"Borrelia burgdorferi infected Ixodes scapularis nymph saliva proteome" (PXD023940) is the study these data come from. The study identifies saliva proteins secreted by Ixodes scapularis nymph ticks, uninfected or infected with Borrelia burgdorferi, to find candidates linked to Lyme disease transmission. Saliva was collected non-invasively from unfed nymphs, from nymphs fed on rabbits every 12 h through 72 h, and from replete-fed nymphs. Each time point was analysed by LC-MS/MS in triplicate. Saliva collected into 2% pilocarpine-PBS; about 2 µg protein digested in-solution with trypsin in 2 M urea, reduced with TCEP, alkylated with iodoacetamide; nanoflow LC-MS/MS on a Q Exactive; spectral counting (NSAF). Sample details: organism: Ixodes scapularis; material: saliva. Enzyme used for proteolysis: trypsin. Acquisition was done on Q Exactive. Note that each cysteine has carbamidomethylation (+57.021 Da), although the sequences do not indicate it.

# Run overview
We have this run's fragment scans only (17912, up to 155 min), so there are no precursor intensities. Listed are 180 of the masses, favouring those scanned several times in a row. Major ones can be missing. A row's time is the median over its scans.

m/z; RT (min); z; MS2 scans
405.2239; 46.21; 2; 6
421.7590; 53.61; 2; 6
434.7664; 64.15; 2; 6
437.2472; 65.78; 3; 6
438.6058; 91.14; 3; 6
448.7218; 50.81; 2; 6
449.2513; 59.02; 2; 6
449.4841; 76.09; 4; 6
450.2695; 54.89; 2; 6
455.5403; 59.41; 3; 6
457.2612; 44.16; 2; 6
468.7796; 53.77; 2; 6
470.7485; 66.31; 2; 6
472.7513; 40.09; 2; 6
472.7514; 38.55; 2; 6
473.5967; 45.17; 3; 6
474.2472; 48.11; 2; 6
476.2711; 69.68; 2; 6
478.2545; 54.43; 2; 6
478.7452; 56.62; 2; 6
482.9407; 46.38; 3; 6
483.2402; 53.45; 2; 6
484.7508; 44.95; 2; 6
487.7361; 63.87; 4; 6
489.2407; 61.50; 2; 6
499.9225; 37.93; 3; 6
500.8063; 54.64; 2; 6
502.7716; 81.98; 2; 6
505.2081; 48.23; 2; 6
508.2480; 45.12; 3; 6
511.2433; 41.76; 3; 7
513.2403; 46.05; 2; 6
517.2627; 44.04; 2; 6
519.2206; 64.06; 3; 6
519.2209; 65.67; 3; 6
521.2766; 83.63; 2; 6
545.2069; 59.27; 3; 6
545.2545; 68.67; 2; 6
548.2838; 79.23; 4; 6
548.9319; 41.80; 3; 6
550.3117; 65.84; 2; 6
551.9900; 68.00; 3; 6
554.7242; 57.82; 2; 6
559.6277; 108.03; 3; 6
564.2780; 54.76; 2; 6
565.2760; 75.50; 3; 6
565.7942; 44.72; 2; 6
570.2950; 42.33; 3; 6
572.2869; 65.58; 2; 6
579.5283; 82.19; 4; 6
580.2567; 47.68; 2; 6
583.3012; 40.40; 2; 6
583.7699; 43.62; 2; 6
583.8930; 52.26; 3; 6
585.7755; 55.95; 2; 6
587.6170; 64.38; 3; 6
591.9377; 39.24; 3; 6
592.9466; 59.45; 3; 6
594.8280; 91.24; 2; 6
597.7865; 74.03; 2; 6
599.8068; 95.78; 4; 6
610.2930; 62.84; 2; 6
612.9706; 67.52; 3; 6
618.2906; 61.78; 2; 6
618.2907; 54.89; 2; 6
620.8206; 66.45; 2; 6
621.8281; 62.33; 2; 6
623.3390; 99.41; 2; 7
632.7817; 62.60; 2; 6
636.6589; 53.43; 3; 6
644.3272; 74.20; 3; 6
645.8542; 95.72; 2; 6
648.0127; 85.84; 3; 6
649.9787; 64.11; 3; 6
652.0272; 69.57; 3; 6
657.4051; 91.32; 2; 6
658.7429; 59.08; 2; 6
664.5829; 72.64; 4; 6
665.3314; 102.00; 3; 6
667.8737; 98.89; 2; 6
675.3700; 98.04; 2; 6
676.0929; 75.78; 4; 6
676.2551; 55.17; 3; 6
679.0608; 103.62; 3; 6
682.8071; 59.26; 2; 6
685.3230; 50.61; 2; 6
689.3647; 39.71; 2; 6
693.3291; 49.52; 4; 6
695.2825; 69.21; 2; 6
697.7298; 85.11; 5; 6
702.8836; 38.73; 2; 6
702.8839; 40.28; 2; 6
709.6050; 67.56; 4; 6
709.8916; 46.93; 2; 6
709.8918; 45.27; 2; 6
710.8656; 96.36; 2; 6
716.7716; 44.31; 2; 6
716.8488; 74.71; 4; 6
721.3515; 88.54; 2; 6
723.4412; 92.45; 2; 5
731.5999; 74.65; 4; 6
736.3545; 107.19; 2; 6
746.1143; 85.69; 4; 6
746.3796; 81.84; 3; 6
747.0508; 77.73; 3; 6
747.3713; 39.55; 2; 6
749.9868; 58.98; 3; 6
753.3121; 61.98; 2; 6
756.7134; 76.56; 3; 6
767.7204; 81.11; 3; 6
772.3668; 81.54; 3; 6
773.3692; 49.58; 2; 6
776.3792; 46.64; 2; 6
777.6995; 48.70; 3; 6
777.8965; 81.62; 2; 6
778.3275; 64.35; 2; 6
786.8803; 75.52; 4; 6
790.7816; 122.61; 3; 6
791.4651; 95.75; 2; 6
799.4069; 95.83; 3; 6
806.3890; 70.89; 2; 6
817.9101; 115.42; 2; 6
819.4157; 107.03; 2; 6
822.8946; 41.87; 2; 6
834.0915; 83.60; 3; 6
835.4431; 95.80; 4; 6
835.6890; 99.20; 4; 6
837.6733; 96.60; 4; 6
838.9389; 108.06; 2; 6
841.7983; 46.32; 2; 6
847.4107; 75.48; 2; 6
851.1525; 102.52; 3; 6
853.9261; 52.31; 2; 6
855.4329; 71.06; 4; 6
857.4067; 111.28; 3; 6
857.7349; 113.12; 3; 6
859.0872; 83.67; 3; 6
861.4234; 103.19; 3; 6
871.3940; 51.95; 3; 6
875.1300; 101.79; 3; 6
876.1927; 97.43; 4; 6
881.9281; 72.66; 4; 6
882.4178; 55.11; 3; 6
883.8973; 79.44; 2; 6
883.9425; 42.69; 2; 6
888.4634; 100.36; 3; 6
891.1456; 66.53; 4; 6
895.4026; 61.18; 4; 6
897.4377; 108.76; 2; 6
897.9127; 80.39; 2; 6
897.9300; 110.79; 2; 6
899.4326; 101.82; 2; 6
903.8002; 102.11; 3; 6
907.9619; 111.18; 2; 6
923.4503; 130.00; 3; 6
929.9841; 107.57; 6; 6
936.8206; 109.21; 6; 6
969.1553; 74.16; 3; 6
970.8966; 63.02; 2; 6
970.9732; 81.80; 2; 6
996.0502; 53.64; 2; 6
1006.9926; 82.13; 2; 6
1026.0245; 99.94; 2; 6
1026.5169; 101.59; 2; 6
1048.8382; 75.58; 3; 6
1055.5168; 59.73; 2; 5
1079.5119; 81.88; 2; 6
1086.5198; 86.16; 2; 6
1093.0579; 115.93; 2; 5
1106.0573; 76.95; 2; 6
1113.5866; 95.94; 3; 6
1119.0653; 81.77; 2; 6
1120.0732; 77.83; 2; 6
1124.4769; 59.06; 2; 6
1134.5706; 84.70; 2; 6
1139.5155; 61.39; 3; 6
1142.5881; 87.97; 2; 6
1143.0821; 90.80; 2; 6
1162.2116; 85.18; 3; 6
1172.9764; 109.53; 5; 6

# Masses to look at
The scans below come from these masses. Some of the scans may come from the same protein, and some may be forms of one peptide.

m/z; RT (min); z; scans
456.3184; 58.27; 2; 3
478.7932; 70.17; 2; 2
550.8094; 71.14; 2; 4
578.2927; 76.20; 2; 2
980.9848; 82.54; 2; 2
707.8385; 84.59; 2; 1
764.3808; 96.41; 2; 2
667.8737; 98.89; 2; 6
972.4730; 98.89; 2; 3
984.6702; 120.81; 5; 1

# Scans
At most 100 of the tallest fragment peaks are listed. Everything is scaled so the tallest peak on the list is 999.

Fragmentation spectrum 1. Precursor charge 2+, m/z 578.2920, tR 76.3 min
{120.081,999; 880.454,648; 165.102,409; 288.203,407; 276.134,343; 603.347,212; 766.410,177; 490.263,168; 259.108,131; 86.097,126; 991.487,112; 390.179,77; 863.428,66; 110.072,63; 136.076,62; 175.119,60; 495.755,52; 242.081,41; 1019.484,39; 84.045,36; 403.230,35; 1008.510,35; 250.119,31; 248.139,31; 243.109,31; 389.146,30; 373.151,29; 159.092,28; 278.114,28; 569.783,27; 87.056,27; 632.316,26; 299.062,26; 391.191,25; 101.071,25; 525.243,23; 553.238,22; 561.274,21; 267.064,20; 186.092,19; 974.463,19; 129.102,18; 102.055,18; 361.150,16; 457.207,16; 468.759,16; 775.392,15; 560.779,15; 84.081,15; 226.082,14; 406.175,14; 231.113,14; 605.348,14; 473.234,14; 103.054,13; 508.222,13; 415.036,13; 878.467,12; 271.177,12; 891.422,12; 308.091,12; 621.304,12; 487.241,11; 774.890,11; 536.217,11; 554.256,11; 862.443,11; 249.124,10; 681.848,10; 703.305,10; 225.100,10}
Proposed peptides: {"FQNYLSDLR": "confident, 99%"}
Protein: Putative serine proteinase inhibitor (A0A4D5RGN0)
What each peak is: 84.045 = immonium Q-NH3; 86.097 = immonium L/I; 87.056 = immonium N; 101.071 = immonium Q; 120.081 = immonium F; 136.076 = immonium Y; 175.119 = y1; 243.109 = int QN; 248.139 = a2; 250.119 = int NY-CO; 259.108 = b2-NH3; 271.177 = y2-NH3; 276.134 = b2; 278.114 = int NY; 288.203 = y2; 373.151 = b3-NH3; 390.179 = b3; 403.230 = y3; 406.175 = int QNY; 473.234 = y4-NH3; 490.263 = y4; 495.755 = y8-H2O 2+; 525.243 = a4; 536.217 = b4-NH3; 553.238 = b4; 569.783 = precursor-NH3 2+; 603.347 = y5; 766.410 = y6; 862.443 = y7-H2O; 863.428 = y7-NH3; 880.454 = y7; 991.487 = y8-NH3; 1008.510 = y8

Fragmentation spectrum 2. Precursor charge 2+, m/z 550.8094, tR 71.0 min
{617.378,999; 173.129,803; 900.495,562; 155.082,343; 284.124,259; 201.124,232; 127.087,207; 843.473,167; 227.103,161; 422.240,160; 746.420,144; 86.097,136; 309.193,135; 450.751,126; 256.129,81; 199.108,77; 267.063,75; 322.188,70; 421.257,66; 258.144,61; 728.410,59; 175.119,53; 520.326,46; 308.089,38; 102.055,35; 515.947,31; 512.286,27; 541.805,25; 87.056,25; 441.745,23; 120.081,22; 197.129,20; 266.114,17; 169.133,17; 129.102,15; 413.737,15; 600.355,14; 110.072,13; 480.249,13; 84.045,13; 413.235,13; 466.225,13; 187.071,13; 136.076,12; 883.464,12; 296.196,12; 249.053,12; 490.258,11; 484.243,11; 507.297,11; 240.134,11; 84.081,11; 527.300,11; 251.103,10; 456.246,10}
Proposed peptides: {"SLGPEPVVFR": "confident, 99%"}
Protein: Putative serine proteinase inhibitor (A0A4D5RGN0)
What each peak is: 84.045 = immonium E-H2O; 86.097 = immonium L/I; 102.055 = immonium E; 120.081 = immonium F; 127.087 = int GP-CO; 155.082 = int GP; 169.133 = int PV-CO; 173.129 = a2; 175.119 = y1; 197.129 = int PV; 199.108 = int PE-CO; 201.124 = b2; 227.103 = int PE; 240.134 = b3-H2O; 258.144 = b3; 266.114 = int GPE-H2O; 284.124 = int GPE; 296.196 = int PVV; 309.193 = y5 2+; 322.188 = y2; 413.235 = y7-H2O 2+; 421.257 = y3; 422.240 = y7 2+; 441.745 = y8-H2O 2+; 450.751 = y8 2+; 456.246 = a5; 466.225 = b5-H2O; 484.243 = b5; 507.297 = y9 2+; 520.326 = y4; 541.805 = precursor-H2O 2+; 600.355 = y5-NH3; 617.378 = y5; 728.410 = y6-H2O; 746.420 = y6; 843.473 = y7; 883.464 = y8-NH3; 900.495 = y8

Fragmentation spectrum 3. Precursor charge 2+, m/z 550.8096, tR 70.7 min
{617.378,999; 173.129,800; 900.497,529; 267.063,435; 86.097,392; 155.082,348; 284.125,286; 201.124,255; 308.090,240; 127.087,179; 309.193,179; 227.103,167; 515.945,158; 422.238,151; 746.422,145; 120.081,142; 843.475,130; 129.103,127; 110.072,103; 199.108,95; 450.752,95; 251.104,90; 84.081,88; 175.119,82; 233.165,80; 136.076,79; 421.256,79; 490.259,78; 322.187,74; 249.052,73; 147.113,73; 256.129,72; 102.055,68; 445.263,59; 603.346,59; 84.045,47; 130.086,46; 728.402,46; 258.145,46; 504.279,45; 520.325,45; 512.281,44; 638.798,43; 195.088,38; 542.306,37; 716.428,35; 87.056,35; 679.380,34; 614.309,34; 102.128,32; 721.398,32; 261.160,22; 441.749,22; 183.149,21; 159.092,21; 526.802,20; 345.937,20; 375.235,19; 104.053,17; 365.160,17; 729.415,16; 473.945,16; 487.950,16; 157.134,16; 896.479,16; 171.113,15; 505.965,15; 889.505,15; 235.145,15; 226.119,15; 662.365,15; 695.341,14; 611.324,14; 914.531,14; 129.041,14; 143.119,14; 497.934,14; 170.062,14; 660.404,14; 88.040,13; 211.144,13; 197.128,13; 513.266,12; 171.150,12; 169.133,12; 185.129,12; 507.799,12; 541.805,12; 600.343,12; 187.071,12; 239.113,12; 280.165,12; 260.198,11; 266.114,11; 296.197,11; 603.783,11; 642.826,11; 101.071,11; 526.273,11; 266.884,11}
The same precursor as scan 2 and at about the same time. The peaks in common include that scan's y4, y5, y5 2+, y6, y7, y7 2+, y8 and y8 2+.
Proposed peptides: {"SLGPEPVVFR": "confident, 99%"}
Protein: Putative serine proteinase inhibitor (A0A4D5RGN0)
What each peak is: 84.045 = immonium E-H2O; 86.097 = immonium L/I; 102.055 = immonium E; 120.081 = immonium F; 127.087 = int GP-CO; 143.119 = int LG-CO; 155.082 = int GP; 169.133 = int PV-CO; 171.113 = int LG; 173.129 = a2; 175.119 = y1; 197.128 = int PV; 199.108 = int PE-CO; 201.124 = b2; 227.103 = int PE; 258.145 = b3; 266.114 = int GPE-H2O; 284.125 = int GPE; 296.197 = int PVV; 309.193 = y5 2+; 322.187 = y2; 421.256 = y3; 422.238 = y7 2+; 441.749 = y8-H2O 2+; 450.752 = y8 2+; 520.325 = y4; 541.805 = precursor-H2O 2+; 617.378 = y5; 746.422 = y6; 843.475 = y7; 900.497 = y8

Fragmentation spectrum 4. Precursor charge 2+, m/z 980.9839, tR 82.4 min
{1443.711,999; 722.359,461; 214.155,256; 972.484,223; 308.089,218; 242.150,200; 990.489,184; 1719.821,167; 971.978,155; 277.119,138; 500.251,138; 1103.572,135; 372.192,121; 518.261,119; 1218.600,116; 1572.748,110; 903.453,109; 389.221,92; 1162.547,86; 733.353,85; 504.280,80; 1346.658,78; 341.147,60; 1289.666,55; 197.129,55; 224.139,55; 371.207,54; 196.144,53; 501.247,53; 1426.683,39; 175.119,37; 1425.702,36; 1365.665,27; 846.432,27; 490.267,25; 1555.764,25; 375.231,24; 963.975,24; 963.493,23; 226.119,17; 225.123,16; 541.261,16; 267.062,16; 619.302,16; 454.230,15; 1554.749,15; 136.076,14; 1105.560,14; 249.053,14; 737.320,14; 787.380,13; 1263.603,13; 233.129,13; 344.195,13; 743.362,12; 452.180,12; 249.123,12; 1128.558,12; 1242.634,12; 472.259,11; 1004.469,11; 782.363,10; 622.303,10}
Proposed peptides: {"QIFEPGADLSGINDESLR": "confident, 99%"}
Protein: Putative serine proteinase inhibitor (A0A4D5RGN0)
What each peak is: 175.119 = y1; 214.155 = a2; 224.139 = b2-H2O; 225.123 = b2-NH3; 226.119 = int PGA; 242.150 = b2; 249.123 = int FE-CO; 277.119 = int FE; 341.147 = int PGAD; 371.207 = b3-H2O; 372.192 = b3-NH3; 375.231 = y3; 389.221 = b3; 454.230 = int PGADL; 490.267 = a4; 500.251 = b4-H2O; 504.280 = y4; 518.261 = b4; 541.261 = int PGADLS; 619.302 = y5; 722.359 = y14 2+; 733.353 = y6; 846.432 = y7; 903.453 = y8; 971.978 = precursor-H2O 2+; 972.484 = precursor-NH3 2+; 990.489 = y9; 1103.572 = y10; 1218.600 = y11; 1346.658 = y13; 1425.702 = y14-H2O; 1426.683 = y14-NH3; 1443.711 = y14; 1554.749 = y15-H2O; 1555.764 = y15-H2O M+1; 1572.748 = y15; 1719.821 = y16

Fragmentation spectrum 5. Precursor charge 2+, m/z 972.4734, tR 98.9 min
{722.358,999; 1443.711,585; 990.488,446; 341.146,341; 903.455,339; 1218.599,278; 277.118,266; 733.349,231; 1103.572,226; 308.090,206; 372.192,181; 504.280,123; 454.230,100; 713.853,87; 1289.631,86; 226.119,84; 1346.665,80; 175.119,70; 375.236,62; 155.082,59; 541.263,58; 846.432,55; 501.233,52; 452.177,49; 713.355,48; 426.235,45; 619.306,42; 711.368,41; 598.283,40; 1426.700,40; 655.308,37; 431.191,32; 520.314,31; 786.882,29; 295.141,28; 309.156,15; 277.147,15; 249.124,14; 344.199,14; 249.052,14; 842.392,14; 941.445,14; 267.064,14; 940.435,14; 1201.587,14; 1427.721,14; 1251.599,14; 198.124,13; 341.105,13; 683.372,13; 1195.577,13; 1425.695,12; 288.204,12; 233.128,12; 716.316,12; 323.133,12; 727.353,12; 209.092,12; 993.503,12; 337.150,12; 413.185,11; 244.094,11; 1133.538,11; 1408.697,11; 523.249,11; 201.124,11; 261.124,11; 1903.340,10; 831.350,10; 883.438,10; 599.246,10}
Relative to scan 4, this peptide measures about 17.02 Da lighter. The peaks in common include that scan's y7, y8, y9, y10, y11, y13, y14 and y14 2+. Shifted by that mass: scan 4's b3 to 372.192, b4 to 501.233.
Proposed peptides: {"[Gln->pyro-Glu]-QIFEPGADLSGINDESLR": "confident, 99%"}
Protein: Putative serine proteinase inhibitor (A0A4D5RGN0)
What each peak is: 155.082 = int PG; 175.119 = y1; 201.124 = int LS; 226.119 = int PGA; 244.094 = int GAD; 249.124 = int FE-CO; 277.118 = int FE; 288.204 = y2; 341.146 = int PGAD; 344.199 = a3; 372.192 = b3; 375.236 = y3; 431.191 = int FEPG; 454.230 = int PGADL; 501.233 = b4; 504.280 = y4; 541.263 = int PGADLS; 598.283 = b5; 619.306 = y5; 655.308 = b6; 713.355 = y14-H2O 2+; 713.853 = y14-NH3 2+; 716.316 = y6-NH3; 722.358 = y14 2+; 733.349 = y6; 786.882 = y15 2+; 846.432 = y7; 903.455 = y8; 990.488 = y9; 1103.572 = y10; 1218.599 = y11; 1289.631 = y12; 1346.665 = y13; 1425.695 = y14-H2O; 1443.711 = y14

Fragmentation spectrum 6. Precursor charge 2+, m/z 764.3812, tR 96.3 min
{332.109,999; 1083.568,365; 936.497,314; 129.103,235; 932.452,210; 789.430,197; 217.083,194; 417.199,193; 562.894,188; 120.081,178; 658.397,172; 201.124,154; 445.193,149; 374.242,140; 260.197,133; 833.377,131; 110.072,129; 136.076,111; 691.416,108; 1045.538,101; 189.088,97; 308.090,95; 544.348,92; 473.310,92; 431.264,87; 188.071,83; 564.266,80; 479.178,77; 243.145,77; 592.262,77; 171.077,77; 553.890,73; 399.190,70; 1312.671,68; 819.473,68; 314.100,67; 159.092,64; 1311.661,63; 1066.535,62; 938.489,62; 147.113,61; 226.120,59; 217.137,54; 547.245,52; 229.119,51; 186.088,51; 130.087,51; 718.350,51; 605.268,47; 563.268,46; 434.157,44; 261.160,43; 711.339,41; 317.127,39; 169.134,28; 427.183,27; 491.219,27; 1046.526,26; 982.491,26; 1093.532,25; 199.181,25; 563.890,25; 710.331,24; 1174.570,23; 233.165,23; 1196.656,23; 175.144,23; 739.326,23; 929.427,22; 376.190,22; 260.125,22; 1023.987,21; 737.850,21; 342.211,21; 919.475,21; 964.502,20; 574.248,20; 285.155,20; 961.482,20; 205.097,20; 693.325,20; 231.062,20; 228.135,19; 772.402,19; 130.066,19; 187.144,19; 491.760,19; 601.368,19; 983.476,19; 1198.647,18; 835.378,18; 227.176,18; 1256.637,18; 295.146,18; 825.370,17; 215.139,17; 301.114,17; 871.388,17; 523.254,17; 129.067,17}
Proposed peptides: {"TDDIFFMGQVNKL": "confident, 99%"}
Protein: Putative serine proteinase inhibitor (A0A4D5RGN0)
What each peak is: 120.081 = immonium F; 186.088 = int GQ; 189.088 = a2; 201.124 = int DI-CO; 217.083 = b2; 228.135 = int QV; 229.119 = int DI; 231.062 = int DD; 233.165 = int IF-CO; 243.145 = int NK; 260.197 = y2; 261.160 = int IF; 285.155 = int GQV; 295.146 = int FF; 314.100 = b3-H2O; 317.127 = int MGQ; 332.109 = b3; 374.242 = y3; 376.190 = int DIF; 417.199 = a4; 427.183 = b4-H2O; 445.193 = b4; 473.310 = y4; 523.254 = int DIFF; 564.266 = a5; 574.248 = b5-H2O; 592.262 = b5; 601.368 = y5; 658.397 = y6; 711.339 = a6; 739.326 = b6; 772.402 = y7-NH3; 789.430 = y7; 919.475 = y8-NH3; 936.497 = y8; 1066.535 = y9-NH3; 1083.568 = y9; 1196.656 = y10

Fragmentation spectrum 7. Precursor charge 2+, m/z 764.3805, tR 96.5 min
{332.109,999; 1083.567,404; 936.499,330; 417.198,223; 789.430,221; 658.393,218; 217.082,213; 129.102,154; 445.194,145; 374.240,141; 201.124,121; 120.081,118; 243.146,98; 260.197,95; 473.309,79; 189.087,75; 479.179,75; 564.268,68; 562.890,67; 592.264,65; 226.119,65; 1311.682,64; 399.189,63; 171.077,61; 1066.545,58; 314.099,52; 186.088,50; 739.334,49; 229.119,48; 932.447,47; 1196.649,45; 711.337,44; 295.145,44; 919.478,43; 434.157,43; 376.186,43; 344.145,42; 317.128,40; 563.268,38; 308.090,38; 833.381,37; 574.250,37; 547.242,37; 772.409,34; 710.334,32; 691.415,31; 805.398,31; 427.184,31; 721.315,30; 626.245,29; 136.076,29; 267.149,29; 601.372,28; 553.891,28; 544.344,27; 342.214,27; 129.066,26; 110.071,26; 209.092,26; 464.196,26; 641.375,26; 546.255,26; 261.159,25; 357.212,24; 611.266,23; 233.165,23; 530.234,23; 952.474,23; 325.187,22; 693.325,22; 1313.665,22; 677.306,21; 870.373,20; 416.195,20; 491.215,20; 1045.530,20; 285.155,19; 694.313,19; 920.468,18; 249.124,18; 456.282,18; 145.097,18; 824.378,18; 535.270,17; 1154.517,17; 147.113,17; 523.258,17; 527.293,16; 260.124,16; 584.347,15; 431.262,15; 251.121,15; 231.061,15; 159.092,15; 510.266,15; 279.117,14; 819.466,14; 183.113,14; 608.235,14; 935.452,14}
Same precursor as scan 6 and at about the same time. The peaks in common include that scan's y3, y4, y5, y6, y7, y8, y9 and y10.
Proposed peptides: {"TDDIFFMGQVNKL": "confident, 99%"}
Protein: Putative serine proteinase inhibitor (A0A4D5RGN0)
What each peak is: 120.081 = immonium F; 186.088 = int GQ; 189.087 = a2; 201.124 = int DI-CO; 217.082 = b2; 229.119 = int DI; 231.061 = int DD; 233.165 = int IF-CO; 243.146 = int NK; 251.121 = int FM-CO; 260.197 = y2; 261.159 = int IF; 267.149 = int FF-CO; 279.117 = int FM; 285.155 = int GQV; 295.145 = int FF; 314.099 = b3-H2O; 317.128 = int MGQ; 332.109 = b3; 342.214 = int VNK; 344.145 = int DDI; 357.212 = y3-NH3; 374.240 = y3; 376.186 = int DIF; 416.195 = int MGQV; 417.198 = a4; 427.184 = b4-H2O; 445.194 = b4; 456.282 = y4-NH3; 464.196 = int FMGQ; 473.309 = y4; 491.215 = int DDIF; 523.258 = int DIFF; 564.268 = a5; 574.250 = b5-H2O; 584.347 = y5-NH3; 592.264 = b5; 601.372 = y5; 658.393 = y6; 711.337 = a6; 721.315 = b6-H2O; 739.334 = b6; 772.409 = y7-NH3; 789.430 = y7; 870.373 = b7; 919.478 = y8-NH3; 936.499 = y8; 1066.545 = y9-NH3; 1083.567 = y9; 1154.517 = b10; 1196.649 = y10; 1311.682 = y11

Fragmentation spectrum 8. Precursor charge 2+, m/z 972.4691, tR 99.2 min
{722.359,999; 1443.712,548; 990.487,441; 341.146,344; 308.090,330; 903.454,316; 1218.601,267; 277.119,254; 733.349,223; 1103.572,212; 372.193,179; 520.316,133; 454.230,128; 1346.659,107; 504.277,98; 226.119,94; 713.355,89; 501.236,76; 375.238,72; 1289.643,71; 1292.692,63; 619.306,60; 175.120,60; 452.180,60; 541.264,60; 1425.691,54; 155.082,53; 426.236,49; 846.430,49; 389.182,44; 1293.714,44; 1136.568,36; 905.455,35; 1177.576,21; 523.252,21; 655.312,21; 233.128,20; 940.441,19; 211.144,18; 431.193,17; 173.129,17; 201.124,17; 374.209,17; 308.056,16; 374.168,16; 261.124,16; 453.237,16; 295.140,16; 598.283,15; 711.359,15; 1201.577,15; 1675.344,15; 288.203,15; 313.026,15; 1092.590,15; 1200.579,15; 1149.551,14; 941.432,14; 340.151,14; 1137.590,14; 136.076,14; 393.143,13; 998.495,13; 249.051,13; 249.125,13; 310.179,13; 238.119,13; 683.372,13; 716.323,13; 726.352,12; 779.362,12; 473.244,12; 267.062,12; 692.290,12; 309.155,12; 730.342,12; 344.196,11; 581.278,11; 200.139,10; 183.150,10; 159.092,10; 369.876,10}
The same precursor as scan 5 and at about the same time. Recurring here: that scan's y8, y9, y10, y11, y12, y13, y14 and y14 2+.
Proposed peptides: {"[Gln->pyro-Glu]-QIFEPGADLSGINDESLR": "confident, 99%"}
Protein: Putative serine proteinase inhibitor (A0A4D5RGN0)
What each peak is: 155.082 = int PG; 173.129 = int LS-CO; 175.120 = y1; 201.124 = int LS; 226.119 = int PGA; 249.125 = int FE-CO; 277.119 = int FE; 288.203 = y2; 341.146 = int PGAD; 344.196 = a3; 372.193 = b3; 375.238 = y3; 431.193 = int FEPG; 454.230 = int PGADL; 473.244 = a4; 501.236 = b4; 504.277 = y4; 541.264 = int PGADLS; 598.283 = b5; 619.306 = y5; 655.312 = b6; 713.355 = y14-H2O 2+; 716.323 = y6-NH3; 722.359 = y14 2+; 726.352 = b7; 733.349 = y6; 846.430 = y7; 903.454 = y8; 990.487 = y9; 1103.572 = y10; 1200.579 = y11-H2O; 1201.577 = y11-NH3; 1218.601 = y11; 1289.643 = y12; 1346.659 = y13; 1425.691 = y14-H2O; 1443.712 = y14

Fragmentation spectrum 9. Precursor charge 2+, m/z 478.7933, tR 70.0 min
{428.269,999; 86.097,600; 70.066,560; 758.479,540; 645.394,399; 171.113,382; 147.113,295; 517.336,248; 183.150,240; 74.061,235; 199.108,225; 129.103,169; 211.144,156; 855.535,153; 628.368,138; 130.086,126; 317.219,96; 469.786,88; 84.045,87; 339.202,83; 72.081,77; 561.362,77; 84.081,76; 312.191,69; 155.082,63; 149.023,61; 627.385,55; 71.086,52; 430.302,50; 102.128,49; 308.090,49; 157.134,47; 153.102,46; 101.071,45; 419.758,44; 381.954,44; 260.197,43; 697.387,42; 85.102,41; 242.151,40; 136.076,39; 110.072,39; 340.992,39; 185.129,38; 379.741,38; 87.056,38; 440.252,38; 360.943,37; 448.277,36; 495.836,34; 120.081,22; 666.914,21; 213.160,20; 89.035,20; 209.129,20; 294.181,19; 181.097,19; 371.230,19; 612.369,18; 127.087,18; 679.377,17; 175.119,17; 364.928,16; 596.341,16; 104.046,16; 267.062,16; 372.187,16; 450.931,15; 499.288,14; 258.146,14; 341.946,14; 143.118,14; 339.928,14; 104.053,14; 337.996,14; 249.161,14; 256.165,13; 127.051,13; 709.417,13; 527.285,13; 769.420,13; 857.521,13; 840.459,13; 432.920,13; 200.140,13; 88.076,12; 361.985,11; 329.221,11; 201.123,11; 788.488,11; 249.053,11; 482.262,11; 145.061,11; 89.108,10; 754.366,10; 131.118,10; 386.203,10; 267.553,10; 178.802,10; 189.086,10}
Proposed peptides: {"TPLQSLGIK": "confident, 99%"}
Protein: Putative serine proteinase inhibitor (A0A4D5RGN0)
What each peak is: 70.066 = immonium P; 74.061 = a1; 84.045 = immonium Q-NH3; 84.081 = immonium K-NH3; 86.097 = immonium L/I; 101.071 = immonium Q; 129.103 = y1-H2O; 130.086 = y1-NH3; 147.113 = y1; 171.113 = a2; 181.097 = b2-H2O; 183.150 = int PL-CO; 199.108 = b2; 201.123 = int SL; 211.144 = int PL; 242.151 = int LQ; 258.146 = int SLG; 260.197 = y2; 294.181 = b3-H2O; 312.191 = b3; 317.219 = y3; 339.202 = int PLQ; 371.230 = y7-NH3 2+; 379.741 = y7 2+; 386.203 = int QSLG; 419.758 = y8-NH3 2+; 428.269 = y8 2+; 430.302 = y4; 440.252 = b4; 469.786 = precursor-H2O 2+; 499.288 = a5; 517.336 = y5; 527.285 = b5; 596.341 = int PLQSLG; 627.385 = y6-H2O; 628.368 = y6-NH3; 645.394 = y6; 679.377 = b7-H2O; 697.387 = b7; 758.479 = y7; 855.535 = y8

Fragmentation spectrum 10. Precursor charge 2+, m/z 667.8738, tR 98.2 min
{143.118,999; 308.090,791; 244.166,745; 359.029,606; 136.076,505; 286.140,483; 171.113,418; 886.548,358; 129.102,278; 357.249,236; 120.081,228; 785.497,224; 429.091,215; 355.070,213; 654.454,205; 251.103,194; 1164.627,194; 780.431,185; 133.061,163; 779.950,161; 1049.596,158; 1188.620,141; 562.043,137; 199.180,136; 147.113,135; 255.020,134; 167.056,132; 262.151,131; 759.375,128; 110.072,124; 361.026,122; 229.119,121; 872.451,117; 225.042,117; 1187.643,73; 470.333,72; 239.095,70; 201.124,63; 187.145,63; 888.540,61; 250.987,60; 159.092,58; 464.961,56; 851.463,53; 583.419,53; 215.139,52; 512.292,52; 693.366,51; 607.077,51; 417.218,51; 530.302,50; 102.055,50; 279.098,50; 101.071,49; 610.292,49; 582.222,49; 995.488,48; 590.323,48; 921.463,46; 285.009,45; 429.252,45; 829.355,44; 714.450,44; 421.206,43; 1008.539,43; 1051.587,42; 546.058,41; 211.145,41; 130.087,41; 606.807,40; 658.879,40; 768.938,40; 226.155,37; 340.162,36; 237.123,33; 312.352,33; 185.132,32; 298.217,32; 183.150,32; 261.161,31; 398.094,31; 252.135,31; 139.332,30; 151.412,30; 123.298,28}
Proposed peptides: {"GLDYTMAILLPK": "confident, 99%"}
Protein: Putative serine proteinase inhibitor (A0A4D5RGN0)
What each peak is: 129.102 = y1-H2O; 130.087 = y1-NH3; 136.076 = immonium Y; 143.118 = a2; 147.113 = y1; 171.113 = b2; 183.150 = int LP-CO; 201.124 = int LD-CO; 211.145 = int LP; 226.155 = y2-H2O; 229.119 = int LD; 244.166 = y2; 251.103 = int DY-CO; 279.098 = int DY; 286.140 = b3; 357.249 = y3; 417.218 = int TMAI; 429.252 = int MAIL; 470.333 = y4; 583.419 = y5; 654.454 = y6; 785.497 = y7; 886.548 = y8; 1049.596 = y9; 1164.627 = y10; 1188.620 = b11

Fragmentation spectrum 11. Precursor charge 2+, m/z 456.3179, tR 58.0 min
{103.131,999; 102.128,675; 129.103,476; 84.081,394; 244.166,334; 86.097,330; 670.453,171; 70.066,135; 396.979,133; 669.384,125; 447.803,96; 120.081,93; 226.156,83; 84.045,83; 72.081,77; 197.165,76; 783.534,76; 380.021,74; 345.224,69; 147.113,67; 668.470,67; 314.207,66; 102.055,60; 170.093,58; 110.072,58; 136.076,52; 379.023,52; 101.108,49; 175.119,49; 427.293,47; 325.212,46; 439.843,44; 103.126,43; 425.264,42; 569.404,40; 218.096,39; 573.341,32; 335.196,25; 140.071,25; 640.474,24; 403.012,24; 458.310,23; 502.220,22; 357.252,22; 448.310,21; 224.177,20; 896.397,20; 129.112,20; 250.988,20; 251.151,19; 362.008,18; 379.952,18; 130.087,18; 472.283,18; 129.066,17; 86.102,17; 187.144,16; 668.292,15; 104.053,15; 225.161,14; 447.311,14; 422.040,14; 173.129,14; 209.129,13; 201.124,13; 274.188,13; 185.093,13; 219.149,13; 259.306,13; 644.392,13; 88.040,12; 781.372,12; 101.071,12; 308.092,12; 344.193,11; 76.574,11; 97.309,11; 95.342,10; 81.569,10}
Proposed peptides: {"KITVLLPK": "confident, 99%"}
Protein: Putative serine proteinase inhibitor (A0A4D5RGN0)
What each peak is: 70.066 = immonium P; 72.081 = immonium V; 84.081 = immonium K-NH3; 86.097 = immonium L/I; 101.108 = a1; 129.103 = y1-H2O; 130.087 = y1-NH3; 147.113 = y1; 224.177 = b2-H2O; 225.161 = b2-NH3; 226.156 = y2-H2O; 244.166 = y2; 314.207 = int ITV; 357.252 = y3; 427.293 = int ITVL; 447.311 = precursor-H2O 2+; 447.803 = precursor-NH3 2+; 569.404 = y5; 640.474 = a6; 668.470 = b6; 670.453 = y6; 783.534 = y7

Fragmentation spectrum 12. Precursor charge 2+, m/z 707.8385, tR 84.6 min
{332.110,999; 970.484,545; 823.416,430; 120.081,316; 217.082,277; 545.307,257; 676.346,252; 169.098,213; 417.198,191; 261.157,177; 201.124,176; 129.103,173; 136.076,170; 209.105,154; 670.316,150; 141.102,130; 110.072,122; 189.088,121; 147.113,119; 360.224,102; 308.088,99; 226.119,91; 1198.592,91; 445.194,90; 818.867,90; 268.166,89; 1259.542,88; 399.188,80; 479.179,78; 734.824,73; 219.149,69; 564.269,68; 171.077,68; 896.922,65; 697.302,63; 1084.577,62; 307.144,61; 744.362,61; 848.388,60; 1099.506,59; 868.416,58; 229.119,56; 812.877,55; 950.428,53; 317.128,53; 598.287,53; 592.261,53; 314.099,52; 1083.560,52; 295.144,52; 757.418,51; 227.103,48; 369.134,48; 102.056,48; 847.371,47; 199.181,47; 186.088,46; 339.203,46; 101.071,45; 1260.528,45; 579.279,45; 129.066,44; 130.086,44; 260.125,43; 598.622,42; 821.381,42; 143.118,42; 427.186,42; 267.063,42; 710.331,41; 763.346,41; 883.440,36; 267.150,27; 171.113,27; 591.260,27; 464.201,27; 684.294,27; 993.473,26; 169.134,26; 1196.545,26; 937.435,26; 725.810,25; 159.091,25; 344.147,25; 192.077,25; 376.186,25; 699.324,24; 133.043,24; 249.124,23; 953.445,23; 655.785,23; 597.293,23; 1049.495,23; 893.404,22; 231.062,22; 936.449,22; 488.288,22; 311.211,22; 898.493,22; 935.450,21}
Compared with scan 7, this peptide measures about 113.08 Da lighter. The peaks in common include scan 7's b2, b3, b4 and b5. Moved by the same mass: that scan's y2 to 147.113 (y1 here), y3 to 261.157 (y2 here), y4 to 360.224 (y3 here), y5 to 488.288 (y4 here), y6 to 545.307 (y5 here).
Proposed peptides: {"TDDIFFMGQVNK": "confident, 99%"}
Protein: Putative serine proteinase inhibitor (A0A4D5RGN0)
What each peak is: 101.071 = immonium Q; 120.081 = immonium F; 129.103 = y1-H2O; 130.086 = y1-NH3; 147.113 = y1; 186.088 = int GQ; 189.088 = a2; 201.124 = int DI-CO; 217.082 = b2; 229.119 = int DI; 231.062 = int DD; 261.157 = y2; 267.150 = int FF-CO; 295.144 = int FF; 314.099 = b3-H2O; 317.128 = int MGQ; 332.110 = b3; 344.147 = int DDI; 360.224 = y3; 376.186 = int DIF; 417.198 = a4; 427.186 = b4-H2O; 445.194 = b4; 464.201 = int FMGQ; 488.288 = y4; 545.307 = y5; 564.269 = a5; 592.261 = b5; 676.346 = y6; 699.324 = precursor-NH3 2+; 823.416 = y7; 970.484 = y8; 1083.560 = y9; 1198.592 = y10

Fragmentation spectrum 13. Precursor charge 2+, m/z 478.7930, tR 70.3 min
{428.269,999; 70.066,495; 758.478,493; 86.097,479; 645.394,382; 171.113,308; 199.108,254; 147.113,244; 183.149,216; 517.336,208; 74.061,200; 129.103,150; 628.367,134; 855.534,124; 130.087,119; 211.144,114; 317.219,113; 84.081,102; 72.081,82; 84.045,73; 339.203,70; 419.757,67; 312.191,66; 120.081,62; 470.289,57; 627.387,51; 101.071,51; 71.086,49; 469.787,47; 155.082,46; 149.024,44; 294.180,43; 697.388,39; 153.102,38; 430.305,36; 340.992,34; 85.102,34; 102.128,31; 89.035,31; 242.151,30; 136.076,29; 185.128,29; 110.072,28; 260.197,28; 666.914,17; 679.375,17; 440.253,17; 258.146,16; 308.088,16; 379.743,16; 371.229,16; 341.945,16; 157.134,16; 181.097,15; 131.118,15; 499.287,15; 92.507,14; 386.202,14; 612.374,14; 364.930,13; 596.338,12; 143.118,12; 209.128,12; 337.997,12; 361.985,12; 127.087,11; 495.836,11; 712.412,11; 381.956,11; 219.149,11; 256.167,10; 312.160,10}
The same precursor as scan 9 and at about the same time. Shared peaks include that scan's y3, y4, y5, y6, y7, y7 2+, y8 and y8 2+.
Proposed peptides: {"TPLQSLGIK": "confident, 99%"}
Protein: Putative serine proteinase inhibitor (A0A4D5RGN0)
What each peak is: 70.066 = immonium P; 74.061 = a1; 84.045 = immonium Q-NH3; 84.081 = immonium K-NH3; 86.097 = immonium L/I; 101.071 = immonium Q; 129.103 = y1-H2O; 130.087 = y1-NH3; 147.113 = y1; 171.113 = a2; 181.097 = b2-H2O; 183.149 = int PL-CO; 199.108 = b2; 211.144 = int PL; 242.151 = int LQ; 258.146 = int SLG; 260.197 = y2; 294.180 = b3-H2O; 312.191 = b3; 317.219 = y3; 339.203 = int PLQ; 371.229 = y7-NH3 2+; 379.743 = y7 2+; 386.202 = int QSLG; 419.757 = y8-NH3 2+; 428.269 = y8 2+; 430.305 = y4; 440.253 = b4; 469.787 = precursor-H2O 2+; 517.336 = y5; 596.338 = int PLQSLG; 627.387 = y6-H2O; 628.367 = y6-NH3; 645.394 = y6; 679.375 = b7-H2O; 697.388 = b7; 758.478 = y7; 855.534 = y8

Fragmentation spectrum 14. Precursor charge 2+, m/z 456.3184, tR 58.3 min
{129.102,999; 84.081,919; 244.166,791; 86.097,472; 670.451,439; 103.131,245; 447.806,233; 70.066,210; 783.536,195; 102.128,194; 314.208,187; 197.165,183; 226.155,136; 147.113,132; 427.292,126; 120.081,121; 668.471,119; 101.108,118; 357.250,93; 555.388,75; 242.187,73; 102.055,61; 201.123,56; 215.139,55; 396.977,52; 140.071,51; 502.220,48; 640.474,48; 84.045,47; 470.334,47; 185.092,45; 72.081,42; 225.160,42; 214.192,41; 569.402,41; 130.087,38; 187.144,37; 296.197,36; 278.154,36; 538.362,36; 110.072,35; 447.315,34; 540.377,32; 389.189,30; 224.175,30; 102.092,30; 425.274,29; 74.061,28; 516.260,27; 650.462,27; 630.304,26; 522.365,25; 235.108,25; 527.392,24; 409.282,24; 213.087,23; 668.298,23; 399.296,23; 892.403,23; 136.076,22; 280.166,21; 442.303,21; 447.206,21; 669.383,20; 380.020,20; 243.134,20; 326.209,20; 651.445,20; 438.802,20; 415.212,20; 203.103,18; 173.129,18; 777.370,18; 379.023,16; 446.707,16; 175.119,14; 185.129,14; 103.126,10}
The same precursor as scan 11 and at about the same time. The peaks in common include that scan's b6, y1, y2, y3, y5, y6 and y7.
Proposed peptides: {"KITVLLPK": "confident, 99%"}
Protein: Putative serine proteinase inhibitor (A0A4D5RGN0)
What each peak is: 70.066 = immonium P; 72.081 = immonium V; 74.061 = immonium T; 84.081 = immonium K-NH3; 86.097 = immonium L/I; 101.108 = a1; 129.102 = y1-H2O; 130.087 = y1-NH3; 147.113 = y1; 173.129 = int TV-CO; 187.144 = int IT-CO; 201.123 = int TV; 214.192 = a2; 215.139 = int IT; 224.175 = b2-H2O; 225.160 = b2-NH3; 226.155 = y2-H2O; 242.187 = b2; 244.166 = y2; 296.197 = int ITV-H2O; 314.208 = int ITV; 326.209 = b3-NH3; 357.250 = y3; 425.274 = b4-NH3; 427.292 = int ITVL; 442.303 = b4; 447.315 = precursor-H2O 2+; 447.806 = precursor-NH3 2+; 470.334 = y4; 527.392 = a5; 538.362 = b5-NH3; 555.388 = b5; 569.402 = y5; 640.474 = a6; 650.462 = b6-H2O; 651.445 = b6-NH3; 668.471 = b6; 670.451 = y6; 783.536 = y7

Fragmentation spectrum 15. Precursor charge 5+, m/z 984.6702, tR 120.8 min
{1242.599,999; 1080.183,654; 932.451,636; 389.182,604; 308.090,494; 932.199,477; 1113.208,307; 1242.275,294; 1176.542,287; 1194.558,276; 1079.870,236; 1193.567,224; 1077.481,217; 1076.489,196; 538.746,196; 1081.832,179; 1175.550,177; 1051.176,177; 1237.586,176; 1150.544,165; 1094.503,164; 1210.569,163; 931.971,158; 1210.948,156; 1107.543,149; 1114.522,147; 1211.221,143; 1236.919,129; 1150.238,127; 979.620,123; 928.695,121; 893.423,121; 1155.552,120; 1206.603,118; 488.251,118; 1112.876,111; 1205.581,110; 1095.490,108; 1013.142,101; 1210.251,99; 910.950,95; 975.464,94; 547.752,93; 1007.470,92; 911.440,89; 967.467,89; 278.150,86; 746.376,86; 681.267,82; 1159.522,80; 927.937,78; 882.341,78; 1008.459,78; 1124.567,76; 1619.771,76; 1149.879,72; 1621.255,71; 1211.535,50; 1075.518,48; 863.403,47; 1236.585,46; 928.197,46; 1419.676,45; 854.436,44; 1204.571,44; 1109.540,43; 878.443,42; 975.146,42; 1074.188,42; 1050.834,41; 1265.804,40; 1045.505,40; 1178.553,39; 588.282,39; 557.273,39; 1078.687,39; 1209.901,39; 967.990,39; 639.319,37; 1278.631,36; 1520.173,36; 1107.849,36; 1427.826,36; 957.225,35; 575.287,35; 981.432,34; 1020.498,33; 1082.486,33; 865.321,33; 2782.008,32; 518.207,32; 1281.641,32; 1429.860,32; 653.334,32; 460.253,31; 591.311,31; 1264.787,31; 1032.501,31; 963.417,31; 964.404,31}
Proposed peptides: no peptide assigned

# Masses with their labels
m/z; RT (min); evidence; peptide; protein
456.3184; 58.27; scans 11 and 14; KITVLLPK; Putative serine proteinase inhibitor (A0A4D5RGN0)
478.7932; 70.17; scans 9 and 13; TPLQSLGIK; Putative serine proteinase inhibitor (A0A4D5RGN0)
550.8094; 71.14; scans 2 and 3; SLGPEPVVFR; Putative serine proteinase inhibitor (A0A4D5RGN0)
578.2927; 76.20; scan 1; FQNYLSDLR; Putative serine proteinase inhibitor (A0A4D5RGN0)
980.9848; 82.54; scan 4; QIFEPGADLSGINDESLR; Putative serine proteinase inhibitor (A0A4D5RGN0)
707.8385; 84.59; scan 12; TDDIFFMGQVNK; Putative serine proteinase inhibitor (A0A4D5RGN0)
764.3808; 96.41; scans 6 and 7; TDDIFFMGQVNKL; Putative serine proteinase inhibitor (A0A4D5RGN0)
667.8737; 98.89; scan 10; GLDYTMAILLPK; Putative serine proteinase inhibitor (A0A4D5RGN0)
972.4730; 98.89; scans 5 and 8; [Gln->pyro-Glu]-QIFEPGADLSGINDESLR; Putative serine proteinase inhibitor (A0A4D5RGN0)
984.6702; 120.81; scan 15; unknown; -

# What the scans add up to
- Scans 1, 2, 3, 4, 5, 6, 7, 8, 9, 10, 11, 12, 13 and 14: 8 peptides of Putative serine proteinase inhibitor (A0A4D5RGN0). These scans cover residues 243-254, 271-279, 282-289, 300-326, 357-366 and 380-392 of its 392 residues.